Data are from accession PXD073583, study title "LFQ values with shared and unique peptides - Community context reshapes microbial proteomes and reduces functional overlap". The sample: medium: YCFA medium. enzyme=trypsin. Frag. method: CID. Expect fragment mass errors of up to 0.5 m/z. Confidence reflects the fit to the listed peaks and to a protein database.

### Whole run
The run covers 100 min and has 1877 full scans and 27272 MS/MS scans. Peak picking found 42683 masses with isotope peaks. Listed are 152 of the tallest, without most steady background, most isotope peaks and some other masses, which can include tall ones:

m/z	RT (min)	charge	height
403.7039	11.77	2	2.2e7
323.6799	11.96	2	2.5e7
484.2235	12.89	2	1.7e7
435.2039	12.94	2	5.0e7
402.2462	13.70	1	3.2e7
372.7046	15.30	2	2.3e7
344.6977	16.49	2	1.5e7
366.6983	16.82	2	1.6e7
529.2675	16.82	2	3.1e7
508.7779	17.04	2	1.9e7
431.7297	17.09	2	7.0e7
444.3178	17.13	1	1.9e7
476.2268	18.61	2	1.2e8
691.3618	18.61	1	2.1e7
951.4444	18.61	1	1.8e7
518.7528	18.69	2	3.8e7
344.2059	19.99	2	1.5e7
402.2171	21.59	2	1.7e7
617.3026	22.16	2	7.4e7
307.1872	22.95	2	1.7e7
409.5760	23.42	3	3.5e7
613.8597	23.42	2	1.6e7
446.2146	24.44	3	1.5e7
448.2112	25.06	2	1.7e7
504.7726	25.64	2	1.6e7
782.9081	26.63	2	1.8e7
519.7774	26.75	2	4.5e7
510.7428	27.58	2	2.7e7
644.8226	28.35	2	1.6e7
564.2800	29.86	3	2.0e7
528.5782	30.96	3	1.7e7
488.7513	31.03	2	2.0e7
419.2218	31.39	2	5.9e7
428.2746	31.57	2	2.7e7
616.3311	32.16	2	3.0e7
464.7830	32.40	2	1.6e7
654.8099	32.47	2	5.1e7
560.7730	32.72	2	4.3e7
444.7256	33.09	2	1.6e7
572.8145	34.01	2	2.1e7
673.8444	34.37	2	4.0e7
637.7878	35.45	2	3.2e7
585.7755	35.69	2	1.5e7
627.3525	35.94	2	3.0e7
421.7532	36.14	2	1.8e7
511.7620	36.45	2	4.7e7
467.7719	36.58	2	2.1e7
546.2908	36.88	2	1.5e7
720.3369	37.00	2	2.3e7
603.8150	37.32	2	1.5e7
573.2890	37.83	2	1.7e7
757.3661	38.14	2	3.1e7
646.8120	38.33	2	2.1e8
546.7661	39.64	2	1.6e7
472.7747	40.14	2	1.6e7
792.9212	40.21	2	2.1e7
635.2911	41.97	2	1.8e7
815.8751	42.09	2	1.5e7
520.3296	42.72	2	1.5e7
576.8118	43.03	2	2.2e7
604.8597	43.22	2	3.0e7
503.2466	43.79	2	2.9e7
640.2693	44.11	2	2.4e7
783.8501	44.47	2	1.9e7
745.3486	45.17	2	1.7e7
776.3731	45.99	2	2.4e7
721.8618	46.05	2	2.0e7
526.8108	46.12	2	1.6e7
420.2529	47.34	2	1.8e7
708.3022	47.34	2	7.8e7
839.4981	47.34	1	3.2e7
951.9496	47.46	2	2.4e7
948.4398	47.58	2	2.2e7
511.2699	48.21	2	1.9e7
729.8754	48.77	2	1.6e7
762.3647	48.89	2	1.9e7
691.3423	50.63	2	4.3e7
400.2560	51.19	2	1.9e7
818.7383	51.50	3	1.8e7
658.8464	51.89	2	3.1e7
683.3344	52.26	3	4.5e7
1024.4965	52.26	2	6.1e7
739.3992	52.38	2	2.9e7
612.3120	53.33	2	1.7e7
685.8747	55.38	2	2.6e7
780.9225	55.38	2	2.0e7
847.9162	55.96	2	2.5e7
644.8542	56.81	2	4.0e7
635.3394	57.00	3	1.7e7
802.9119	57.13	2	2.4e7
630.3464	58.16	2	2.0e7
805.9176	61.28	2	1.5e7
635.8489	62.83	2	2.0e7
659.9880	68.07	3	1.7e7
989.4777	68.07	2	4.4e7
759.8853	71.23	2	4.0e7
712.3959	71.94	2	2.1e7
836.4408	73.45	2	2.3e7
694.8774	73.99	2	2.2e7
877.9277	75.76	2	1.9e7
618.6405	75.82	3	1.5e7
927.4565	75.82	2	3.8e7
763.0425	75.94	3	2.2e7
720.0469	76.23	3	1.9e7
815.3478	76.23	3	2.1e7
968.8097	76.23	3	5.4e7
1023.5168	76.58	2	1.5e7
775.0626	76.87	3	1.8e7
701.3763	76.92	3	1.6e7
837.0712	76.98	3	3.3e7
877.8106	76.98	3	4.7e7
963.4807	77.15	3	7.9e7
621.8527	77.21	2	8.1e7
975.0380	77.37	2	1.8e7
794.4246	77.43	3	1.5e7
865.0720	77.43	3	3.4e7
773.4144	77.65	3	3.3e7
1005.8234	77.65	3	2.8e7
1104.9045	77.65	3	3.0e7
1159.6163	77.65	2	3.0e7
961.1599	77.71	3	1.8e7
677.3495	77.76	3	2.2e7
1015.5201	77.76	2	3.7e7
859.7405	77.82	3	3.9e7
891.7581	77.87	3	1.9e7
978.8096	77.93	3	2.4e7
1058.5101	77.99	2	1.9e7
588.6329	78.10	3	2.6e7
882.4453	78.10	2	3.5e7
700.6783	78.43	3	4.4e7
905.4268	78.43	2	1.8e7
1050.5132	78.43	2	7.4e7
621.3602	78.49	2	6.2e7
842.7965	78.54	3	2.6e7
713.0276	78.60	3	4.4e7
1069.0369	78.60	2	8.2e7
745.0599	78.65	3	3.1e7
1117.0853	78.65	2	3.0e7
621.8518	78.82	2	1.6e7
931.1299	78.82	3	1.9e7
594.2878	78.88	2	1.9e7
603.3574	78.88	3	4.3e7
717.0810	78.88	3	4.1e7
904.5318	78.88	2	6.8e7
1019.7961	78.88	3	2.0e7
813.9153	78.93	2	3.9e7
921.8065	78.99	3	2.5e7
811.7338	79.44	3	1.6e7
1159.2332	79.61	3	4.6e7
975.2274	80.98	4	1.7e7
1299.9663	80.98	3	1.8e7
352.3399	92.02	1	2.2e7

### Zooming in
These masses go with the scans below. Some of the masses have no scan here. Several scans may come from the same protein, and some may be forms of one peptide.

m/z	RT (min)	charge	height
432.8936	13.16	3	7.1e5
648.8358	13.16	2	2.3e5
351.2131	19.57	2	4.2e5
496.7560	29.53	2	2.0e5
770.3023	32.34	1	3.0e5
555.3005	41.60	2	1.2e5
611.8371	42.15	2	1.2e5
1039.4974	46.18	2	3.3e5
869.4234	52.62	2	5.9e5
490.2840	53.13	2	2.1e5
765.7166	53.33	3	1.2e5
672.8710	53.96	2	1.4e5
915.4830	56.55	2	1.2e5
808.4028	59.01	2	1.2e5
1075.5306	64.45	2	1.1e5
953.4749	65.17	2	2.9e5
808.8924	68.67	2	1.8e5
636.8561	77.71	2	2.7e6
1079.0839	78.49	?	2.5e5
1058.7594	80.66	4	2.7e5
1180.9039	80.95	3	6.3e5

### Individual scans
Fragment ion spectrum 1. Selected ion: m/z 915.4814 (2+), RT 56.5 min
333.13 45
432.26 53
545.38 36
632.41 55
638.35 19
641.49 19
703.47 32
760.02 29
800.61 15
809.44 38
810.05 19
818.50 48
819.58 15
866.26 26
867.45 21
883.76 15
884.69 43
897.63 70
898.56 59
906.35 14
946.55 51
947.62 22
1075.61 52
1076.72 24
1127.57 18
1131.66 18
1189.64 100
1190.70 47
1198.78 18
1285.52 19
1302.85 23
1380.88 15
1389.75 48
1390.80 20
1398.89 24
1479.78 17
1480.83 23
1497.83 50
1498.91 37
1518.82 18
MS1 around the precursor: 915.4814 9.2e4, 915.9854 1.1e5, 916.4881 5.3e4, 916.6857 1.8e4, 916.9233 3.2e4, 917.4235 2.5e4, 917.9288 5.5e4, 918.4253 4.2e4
Likeliest peptide: VLVESLNEQDASLVTGR (0.99)
Assigned peaks:
333.13: y3
432.26: y4
545.38: y5
632.41: y6
641.49: b6
703.47: y7
760.02: y14^2
800.61: y15-H2O^2 or y8-H2O
809.44: y15^2
818.50: y8
819.58: y8+i
866.26: y16^2
906.35: prec-H2O^2
946.55: y9
947.62: y9+i
1075.61: y10
1076.72: y10+i
1127.57: b10
1189.64: y11
1190.70: y11+i
1198.78: b11
1302.85: y12
1380.88: b13-H2O
1389.75: y13
1390.80: y13+i
1398.89: b13
1479.78: b14-H2O
1480.83: b14-NH3
1497.83: b14
1498.91: b14+i
1518.82: y14

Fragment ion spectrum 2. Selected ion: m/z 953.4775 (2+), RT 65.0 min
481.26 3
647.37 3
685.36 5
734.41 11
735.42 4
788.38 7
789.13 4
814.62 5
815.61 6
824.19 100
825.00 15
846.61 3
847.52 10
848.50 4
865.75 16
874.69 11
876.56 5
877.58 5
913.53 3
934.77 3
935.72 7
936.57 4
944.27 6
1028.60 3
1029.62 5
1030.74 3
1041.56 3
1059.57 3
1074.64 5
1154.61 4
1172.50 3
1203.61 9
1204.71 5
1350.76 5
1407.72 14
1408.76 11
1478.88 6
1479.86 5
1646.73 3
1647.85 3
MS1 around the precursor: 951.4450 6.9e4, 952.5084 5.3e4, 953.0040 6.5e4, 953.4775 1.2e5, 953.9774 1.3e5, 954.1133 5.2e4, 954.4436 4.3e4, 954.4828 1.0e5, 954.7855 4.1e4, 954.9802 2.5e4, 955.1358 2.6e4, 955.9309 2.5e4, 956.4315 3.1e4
Likeliest peptide: TGTPAAGFEQVLSEEEIK (0.99)
Assigned peaks:
481.26: b6-H2O
647.37: y5
685.36: b8-H2O
734.41: y6
735.42: y6+i
824.19: y15^2
847.52: y7
848.50: y7+i
865.75: y16-H2O^2
874.69: y16^2
1041.56: b11-H2O
1059.57: b11
1074.64: y9
1154.61: b12-H2O
1203.61: y10
1204.71: y10+i
1350.76: y11
1407.72: y12
1408.76: y12+i
1478.88: y13
1479.86: y13+i
1646.73: b16
1647.85: b16+i

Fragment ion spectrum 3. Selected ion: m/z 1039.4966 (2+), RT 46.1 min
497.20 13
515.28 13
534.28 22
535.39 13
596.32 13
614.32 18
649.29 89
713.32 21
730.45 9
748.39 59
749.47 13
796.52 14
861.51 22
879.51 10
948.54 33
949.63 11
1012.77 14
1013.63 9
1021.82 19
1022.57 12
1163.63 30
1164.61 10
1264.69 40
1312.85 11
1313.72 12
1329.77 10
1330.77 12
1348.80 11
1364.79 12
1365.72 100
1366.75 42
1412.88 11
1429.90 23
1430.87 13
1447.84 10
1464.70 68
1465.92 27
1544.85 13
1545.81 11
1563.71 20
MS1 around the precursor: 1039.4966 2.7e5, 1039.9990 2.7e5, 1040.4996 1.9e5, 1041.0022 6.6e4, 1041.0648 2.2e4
Likeliest peptide: unknown

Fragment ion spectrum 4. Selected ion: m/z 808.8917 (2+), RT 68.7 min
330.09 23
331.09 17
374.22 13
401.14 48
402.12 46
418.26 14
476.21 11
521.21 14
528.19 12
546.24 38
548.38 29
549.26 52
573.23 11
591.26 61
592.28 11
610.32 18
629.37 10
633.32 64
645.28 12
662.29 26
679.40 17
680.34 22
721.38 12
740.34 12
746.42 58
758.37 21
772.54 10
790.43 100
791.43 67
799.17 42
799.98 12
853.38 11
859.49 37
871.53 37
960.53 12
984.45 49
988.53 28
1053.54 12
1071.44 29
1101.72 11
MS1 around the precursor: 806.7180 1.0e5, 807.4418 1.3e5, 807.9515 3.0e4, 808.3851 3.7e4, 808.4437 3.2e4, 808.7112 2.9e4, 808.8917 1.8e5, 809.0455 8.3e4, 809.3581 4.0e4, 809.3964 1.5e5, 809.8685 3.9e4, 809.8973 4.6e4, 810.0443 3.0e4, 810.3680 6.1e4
Likeliest peptide: N(deam)GVEDLEIISGDQAR (0.95)
Assigned peaks:
374.22: y3
401.14: b4
528.19: y5-H2O
546.24: y5
629.37: b6
633.32: y6
740.34: b7-H2O
746.42: y7
758.37: b7
853.38: b8-H2O
859.49: y8
871.53: b8
984.45: b9
988.53: y9
1053.54: b10-H2O
1071.44: b10
1101.72: y10

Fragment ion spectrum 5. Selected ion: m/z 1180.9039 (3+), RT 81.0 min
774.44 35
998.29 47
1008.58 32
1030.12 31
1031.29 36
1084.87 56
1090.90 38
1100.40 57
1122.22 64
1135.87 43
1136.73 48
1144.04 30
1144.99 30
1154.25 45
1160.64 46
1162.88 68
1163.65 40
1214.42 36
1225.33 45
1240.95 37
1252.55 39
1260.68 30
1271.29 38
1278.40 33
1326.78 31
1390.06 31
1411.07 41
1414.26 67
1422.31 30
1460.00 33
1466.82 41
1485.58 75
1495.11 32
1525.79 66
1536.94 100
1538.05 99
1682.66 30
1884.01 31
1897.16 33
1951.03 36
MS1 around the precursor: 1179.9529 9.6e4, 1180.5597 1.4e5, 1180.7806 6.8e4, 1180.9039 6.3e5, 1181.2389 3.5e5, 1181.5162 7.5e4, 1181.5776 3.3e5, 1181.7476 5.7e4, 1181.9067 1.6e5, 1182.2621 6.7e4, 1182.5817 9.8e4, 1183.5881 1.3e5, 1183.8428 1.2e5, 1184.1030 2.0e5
Likeliest peptide: not identified

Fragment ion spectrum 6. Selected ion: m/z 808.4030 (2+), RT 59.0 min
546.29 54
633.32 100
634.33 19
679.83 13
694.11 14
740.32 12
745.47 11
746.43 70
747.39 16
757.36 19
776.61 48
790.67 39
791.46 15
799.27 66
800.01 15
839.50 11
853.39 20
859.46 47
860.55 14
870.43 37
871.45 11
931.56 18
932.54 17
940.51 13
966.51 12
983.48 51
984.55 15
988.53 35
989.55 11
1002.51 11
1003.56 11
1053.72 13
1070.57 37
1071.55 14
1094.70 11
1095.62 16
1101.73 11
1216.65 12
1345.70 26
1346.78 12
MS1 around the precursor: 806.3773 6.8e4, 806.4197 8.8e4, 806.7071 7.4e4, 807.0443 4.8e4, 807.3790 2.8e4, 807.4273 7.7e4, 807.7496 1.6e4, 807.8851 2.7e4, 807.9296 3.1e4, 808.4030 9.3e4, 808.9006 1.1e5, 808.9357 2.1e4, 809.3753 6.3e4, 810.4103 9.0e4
Relative to scan 4, the neutral mass is about 0.98 Da lighter. Recurring here: scan 4's y5, y6, y7, y8, y9 and y10.
Likeliest peptide: NGVEDLEIISGDQAR (0.99)
Assigned peaks:
546.29: y5
633.32: y6
634.33: y6+i
740.32: b7-NH3
746.43: y7
747.39: y7+i
757.36: b7
799.27: prec-H2O^2
853.39: b8-NH3
859.46: y8
860.55: y8+i
870.43: b8
871.45: b8+i
966.51: b9-NH3
983.48: b9
984.55: b9+i
988.53: y9
989.55: y9+i
1070.57: b10
1071.55: b10+i
1101.73: y10
1216.65: y11
1345.70: y12
1346.78: y12+i

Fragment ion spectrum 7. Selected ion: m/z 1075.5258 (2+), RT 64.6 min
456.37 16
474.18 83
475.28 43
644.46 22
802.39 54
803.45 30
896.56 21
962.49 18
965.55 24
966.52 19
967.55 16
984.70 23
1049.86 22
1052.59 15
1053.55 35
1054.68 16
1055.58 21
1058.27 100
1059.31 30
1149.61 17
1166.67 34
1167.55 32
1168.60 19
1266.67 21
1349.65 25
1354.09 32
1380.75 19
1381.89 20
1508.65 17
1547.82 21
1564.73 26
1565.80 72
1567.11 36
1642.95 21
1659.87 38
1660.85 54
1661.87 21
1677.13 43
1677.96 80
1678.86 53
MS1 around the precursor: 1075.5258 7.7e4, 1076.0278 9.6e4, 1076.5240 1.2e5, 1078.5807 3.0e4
Likeliest peptide: EVMLLGQNVNSYGTGLPDDK (0.90)
Assigned peaks:
456.37: y4-H2O or b4-NH3
474.18: y4
644.46: y6
802.39: y8
803.45: y8+i
965.55: y9
966.52: y9+i
984.70: b9
1052.59: y10
1149.61: y11-NH3
1166.67: y11
1547.82: y15-NH3
1564.73: y15
1677.13: b16
1677.96: y16
1678.86: y16+i

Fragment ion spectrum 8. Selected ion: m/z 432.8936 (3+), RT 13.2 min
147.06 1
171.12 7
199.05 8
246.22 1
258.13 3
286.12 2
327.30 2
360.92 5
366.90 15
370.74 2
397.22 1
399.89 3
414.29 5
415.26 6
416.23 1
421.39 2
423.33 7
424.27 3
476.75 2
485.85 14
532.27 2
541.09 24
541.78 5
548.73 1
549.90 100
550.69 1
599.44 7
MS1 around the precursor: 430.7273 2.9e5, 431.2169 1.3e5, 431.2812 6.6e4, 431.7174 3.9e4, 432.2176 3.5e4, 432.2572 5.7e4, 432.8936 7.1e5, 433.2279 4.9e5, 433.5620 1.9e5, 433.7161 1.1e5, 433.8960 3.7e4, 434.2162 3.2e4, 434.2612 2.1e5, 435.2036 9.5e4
Likeliest peptide: VVQETAHAQSAR (0.99)
Assigned peaks:
171.12: a2
199.05: b2
327.30: b3
366.90: y10^3
421.39: y8^2
485.85: y9^2
541.09: y10-H2O^2 or y10-NH3^2
549.90: y10^2
599.44: y11^2

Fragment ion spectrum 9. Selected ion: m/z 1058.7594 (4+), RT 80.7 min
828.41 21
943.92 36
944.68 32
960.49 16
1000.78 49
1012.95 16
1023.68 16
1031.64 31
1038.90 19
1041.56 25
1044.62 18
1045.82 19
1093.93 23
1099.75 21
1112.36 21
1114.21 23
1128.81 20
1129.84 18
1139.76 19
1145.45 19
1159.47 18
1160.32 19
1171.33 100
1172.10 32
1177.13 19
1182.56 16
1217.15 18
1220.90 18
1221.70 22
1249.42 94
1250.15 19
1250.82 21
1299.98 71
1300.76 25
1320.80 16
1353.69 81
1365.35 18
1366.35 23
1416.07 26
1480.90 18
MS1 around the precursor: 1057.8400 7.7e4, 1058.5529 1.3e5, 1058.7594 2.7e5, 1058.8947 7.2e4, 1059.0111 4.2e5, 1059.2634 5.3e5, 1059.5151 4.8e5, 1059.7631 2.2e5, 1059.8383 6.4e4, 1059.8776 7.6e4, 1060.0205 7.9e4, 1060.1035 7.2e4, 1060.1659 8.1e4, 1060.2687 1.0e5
Likeliest peptide: not identified

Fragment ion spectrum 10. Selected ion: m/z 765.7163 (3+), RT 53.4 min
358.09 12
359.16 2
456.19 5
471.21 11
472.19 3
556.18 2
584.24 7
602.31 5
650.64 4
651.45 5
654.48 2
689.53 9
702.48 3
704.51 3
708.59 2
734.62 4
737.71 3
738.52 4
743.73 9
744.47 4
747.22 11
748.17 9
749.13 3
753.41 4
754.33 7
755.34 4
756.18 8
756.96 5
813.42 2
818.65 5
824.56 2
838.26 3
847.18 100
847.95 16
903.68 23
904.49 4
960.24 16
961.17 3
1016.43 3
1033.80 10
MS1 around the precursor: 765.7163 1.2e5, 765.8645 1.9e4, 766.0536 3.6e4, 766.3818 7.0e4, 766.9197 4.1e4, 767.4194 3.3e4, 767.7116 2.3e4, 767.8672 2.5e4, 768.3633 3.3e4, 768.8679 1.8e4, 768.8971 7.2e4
Likeliest peptide: EVM(ox)LLGQNVNSYGTGLPDDKK at M+1 (0.90)
Assigned peaks:
358.09: b3-H2O or y6^2
471.21: b4-H2O
472.19: b4-H2O+i
689.53: y19^3
818.65: y15^2
847.18: y16^2 or b16^2
903.68: y17^2
960.24: y18^2
1033.80: y19^2

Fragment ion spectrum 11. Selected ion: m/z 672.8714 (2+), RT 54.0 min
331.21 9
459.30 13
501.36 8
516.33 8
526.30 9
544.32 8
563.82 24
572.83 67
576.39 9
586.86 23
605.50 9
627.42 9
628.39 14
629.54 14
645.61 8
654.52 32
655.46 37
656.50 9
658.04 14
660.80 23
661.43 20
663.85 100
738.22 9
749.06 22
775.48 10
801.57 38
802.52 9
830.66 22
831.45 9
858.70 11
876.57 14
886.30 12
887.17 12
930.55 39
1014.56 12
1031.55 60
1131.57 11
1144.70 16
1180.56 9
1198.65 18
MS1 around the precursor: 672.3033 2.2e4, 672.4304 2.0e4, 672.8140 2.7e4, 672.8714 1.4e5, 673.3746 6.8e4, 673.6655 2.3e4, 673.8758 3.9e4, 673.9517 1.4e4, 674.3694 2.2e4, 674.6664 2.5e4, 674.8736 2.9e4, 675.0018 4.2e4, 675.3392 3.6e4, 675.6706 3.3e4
Likeliest peptide: unidentified

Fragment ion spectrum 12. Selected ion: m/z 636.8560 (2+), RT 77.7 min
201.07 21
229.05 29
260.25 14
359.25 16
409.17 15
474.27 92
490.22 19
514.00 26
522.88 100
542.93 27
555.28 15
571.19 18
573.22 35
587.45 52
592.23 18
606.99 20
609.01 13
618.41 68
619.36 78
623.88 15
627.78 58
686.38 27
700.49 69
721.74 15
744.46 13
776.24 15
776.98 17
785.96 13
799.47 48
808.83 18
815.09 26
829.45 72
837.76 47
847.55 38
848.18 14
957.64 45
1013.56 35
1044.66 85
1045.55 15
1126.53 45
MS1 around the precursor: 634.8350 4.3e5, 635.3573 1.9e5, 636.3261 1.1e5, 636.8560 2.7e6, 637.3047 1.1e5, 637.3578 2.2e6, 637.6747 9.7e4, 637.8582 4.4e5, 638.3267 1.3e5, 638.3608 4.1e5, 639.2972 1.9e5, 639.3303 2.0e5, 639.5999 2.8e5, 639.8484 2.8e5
Likeliest peptide: DLSQELIDVIK (0.99)
Assigned peaks:
201.07: a2
229.05: b2
260.25: y2
359.25: y3
474.27: y4
514.00: y9-H2O^2
522.88: y9^2
555.28: b5-H2O
573.22: b5
587.45: y5
627.78: prec-H2O^2
686.38: b6
700.49: y6
799.47: b7
829.45: y7
957.64: y8
1013.56: b9
1044.66: y9
1045.55: y9+i
1126.53: b10

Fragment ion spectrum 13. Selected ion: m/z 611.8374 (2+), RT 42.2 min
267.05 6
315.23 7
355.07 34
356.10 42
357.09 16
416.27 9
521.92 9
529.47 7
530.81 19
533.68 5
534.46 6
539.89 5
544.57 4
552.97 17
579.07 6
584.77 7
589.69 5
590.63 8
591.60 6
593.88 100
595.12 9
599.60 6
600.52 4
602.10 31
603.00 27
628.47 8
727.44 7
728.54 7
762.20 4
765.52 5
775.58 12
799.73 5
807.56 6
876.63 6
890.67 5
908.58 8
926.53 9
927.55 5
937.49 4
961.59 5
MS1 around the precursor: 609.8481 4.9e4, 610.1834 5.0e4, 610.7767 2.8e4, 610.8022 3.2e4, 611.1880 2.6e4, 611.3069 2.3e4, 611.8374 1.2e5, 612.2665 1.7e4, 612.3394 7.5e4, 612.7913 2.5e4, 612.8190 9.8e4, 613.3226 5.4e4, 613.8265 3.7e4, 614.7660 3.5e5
Likeliest peptide: GSTTTFVLTAPK (0.99)
Assigned peaks:
315.23: y3
416.27: y4
529.47: y5
530.81: y10-H2O^2
539.89: y10^2
628.47: y6
775.58: y7
807.56: b8
876.63: y8
890.67: b9-H2O
908.58: b9
961.59: b10-H2O

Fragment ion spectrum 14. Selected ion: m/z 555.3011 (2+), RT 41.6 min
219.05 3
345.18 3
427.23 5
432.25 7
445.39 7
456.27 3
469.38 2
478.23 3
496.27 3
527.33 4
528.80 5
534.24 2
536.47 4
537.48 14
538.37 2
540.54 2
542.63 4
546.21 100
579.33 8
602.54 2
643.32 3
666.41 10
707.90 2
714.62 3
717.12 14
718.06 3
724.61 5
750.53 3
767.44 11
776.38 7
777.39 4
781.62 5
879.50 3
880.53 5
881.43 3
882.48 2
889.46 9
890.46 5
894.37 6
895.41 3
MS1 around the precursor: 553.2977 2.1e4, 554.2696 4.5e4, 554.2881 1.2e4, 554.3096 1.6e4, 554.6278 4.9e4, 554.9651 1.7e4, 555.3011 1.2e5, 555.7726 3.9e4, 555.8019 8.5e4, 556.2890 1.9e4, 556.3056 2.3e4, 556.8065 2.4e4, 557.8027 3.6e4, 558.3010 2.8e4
Likeliest peptide: QTITSFSGLR (0.99)
Assigned peaks:
345.18: y3
427.23: b4-NH3
432.25: y4
546.21: prec-H2O^2
579.33: y5
666.41: y6
767.44: y7
880.53: y8
881.43: y8+i

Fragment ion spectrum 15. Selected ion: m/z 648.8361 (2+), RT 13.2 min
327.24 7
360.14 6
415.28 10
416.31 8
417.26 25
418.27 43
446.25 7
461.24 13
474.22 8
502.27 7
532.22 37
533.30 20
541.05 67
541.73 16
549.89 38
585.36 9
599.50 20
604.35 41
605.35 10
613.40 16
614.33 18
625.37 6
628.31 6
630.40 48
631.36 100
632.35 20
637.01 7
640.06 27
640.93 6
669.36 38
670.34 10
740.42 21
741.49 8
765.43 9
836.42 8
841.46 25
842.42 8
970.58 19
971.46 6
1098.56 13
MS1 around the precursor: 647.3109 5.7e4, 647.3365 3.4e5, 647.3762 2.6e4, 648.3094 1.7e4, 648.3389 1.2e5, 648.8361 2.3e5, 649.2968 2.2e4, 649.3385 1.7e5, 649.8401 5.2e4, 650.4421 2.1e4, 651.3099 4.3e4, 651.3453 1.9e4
The same neutral mass as scan 8, at another charge and at about the same time. Recurring here: scan 8's b3, y10^2 and y11^2.
Likeliest peptide: VVQETAHAQSAR (0.99)
Assigned peaks:
327.24: b3
461.24: y4
532.22: y5
549.89: y10^2
599.50: y11^2
628.31: b6
640.06: prec-H2O^2
669.36: y6
670.34: y6+i
740.42: y7
741.49: y7+i
765.43: b7
836.42: b8
841.46: y8
842.42: y8+i
970.58: y9
971.46: y9+i
1098.56: y10

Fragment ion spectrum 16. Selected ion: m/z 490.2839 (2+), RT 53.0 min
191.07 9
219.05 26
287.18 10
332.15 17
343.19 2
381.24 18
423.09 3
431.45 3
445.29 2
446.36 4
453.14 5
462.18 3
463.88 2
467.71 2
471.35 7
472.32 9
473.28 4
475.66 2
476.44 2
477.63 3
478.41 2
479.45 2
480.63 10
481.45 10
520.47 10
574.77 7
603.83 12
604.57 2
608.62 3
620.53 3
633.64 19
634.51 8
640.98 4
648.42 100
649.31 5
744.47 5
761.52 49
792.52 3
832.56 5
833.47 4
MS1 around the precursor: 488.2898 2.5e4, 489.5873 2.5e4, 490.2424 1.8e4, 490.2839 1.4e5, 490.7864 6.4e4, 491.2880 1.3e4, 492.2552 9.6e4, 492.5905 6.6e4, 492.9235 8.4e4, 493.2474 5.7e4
Likeliest peptide: FALPQYLK (0.80)
Assigned peaks:
191.07: a2
219.05: b2
332.15: b3
381.24: y6^2
648.42: y5
649.31: y5+i
744.47: y6-NH3
761.52: y6
832.56: y7
833.47: b7

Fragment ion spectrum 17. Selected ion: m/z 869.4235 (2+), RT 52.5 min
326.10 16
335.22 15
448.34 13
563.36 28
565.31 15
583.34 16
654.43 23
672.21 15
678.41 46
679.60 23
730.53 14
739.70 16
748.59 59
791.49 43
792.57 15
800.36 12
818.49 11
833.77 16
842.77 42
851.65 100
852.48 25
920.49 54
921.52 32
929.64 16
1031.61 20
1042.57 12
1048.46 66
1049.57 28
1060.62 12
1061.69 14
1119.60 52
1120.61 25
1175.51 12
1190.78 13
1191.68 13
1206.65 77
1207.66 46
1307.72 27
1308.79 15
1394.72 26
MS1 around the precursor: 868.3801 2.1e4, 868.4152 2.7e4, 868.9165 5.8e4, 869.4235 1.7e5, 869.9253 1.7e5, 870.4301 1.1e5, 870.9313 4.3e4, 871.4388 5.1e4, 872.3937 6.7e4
Likeliest peptide: ELTSTSAQELDDLTSK (0.99)
Assigned peaks:
326.10: b3-H2O
335.22: y3
448.34: y4
563.36: y5
654.43: y12^2
678.41: y6
679.60: y6+i
748.59: y14^2
791.49: y7
792.57: y7+i
800.36: b8-H2O
818.49: b8
920.49: y8
921.52: y8+i
1031.61: y9-NH3
1042.57: b10-H2O
1048.46: y9
1049.57: y9+i
1060.62: b10
1119.60: y10
1120.61: y10+i
1175.51: b11
1206.65: y11
1207.66: y11+i
1307.72: y12
1308.79: y12+i
1394.72: y13

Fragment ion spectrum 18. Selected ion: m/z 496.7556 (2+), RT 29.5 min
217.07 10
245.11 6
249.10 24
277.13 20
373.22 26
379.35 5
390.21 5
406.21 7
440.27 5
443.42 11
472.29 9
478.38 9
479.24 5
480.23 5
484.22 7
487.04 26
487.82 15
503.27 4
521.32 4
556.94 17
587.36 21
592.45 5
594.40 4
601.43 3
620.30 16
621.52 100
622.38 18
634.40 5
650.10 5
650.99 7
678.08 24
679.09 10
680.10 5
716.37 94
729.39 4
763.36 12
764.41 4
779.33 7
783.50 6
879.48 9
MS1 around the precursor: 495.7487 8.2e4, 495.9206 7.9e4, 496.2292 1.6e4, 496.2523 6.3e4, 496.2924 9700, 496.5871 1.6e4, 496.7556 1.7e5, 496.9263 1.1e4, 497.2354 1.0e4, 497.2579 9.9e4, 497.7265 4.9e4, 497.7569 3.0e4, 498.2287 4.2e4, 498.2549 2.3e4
Likeliest peptide: IYEDVPTR (0.99)
Assigned peaks:
249.10: a2
277.13: b2
373.22: y3
406.21: b3
440.27: y7^2
472.29: y4
503.27: b4-H2O
521.32: b4
587.36: y5
620.30: b5
716.37: y6
879.48: y7

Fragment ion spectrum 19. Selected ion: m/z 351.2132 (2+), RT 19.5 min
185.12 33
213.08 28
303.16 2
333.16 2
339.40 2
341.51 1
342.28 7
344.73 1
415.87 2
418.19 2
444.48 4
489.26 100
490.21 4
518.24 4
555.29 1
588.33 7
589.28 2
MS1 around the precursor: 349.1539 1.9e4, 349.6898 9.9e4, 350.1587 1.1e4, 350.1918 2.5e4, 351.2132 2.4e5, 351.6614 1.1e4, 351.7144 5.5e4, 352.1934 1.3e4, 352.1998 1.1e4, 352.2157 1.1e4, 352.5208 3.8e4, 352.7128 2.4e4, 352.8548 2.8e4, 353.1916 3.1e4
Likeliest peptide: LVADGVK (0.90)
Assigned peaks:
185.12: a2
213.08: b2
303.16: y3
342.28: prec-H2O^2
489.26: y5
490.21: y5+i
555.29: b6
588.33: y6
589.28: y6+i

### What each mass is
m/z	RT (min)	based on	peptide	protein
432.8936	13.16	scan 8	VVQETAHAQSAR	miaB
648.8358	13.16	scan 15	VVQETAHAQSAR	miaB
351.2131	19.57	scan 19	LVADGVK	miaB
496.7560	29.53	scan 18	IYEDVPTR	Beta-glucosidase (A0A1M5U735)
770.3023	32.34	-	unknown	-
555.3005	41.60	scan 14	QTITSFSGLR	Glycerol-3-phosphate dehydrogenase (A0A1M5QI89)
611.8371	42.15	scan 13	GSTTTFVLTAPK	Beta-glucosidase (A0A1M5U735)
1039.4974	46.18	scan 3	unknown	-
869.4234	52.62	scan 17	ELTSTSAQELDDLTSK	Glycerol-3-phosphate dehydrogenase (A0A1M5QI89)
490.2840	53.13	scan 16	FALPQYLK (uncertain)	CSN1S2 of Bos taurus, a contaminant, if the peptide is right
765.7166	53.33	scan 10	EVM(ox)LLGQNVNSYGTGLPDDKK at M+1	miaB
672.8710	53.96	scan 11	unknown	-
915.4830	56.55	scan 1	VLVESLNEQDASLVTGR	miaB
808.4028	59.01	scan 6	NGVEDLEIISGDQAR	Glycerol-3-phosphate dehydrogenase (A0A1M5QI89)
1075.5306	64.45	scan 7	EVMLLGQNVNSYGTGLPDDK	miaB
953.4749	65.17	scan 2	TGTPAAGFEQVLSEEEIK	miaB
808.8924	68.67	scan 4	N(deam)GVEDLEIISGDQAR	Glycerol-3-phosphate dehydrogenase (A0A1M5QI89)
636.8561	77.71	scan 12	DLSQELIDVIK	miaB
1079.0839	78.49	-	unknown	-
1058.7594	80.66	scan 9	unknown	-
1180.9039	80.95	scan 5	unknown	-

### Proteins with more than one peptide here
- Scans 1, 2, 7, 8, 10, 12, 15 and 19: 7 peptides of tRNA-2-methylthio-N(6)-dimethylallyladenosine synthase (miaB, A0A1M5WMC8, Butyrivibrio fibrisolvens). These scans cover residues 246-273, 301-311, 400-417, 426-437 and 445-461 of its 498 residues.
- Scans 4, 6, 14 and 17: 3 peptides of Glycerol-3-phosphate dehydrogenase (SAMN02745229_00329, A0A1M5QI89, Butyrivibrio fibrisolvens). These scans cover residues 111-125, 275-290 and 302-311 of its 482 residues.
- Scans 13 and 18: 2 peptides of Beta-glucosidase (SAMN02745229_00733, A0A1M5U735, Butyrivibrio fibrisolvens). These scans cover residues 431-438 and 829-840 of its 935 residues.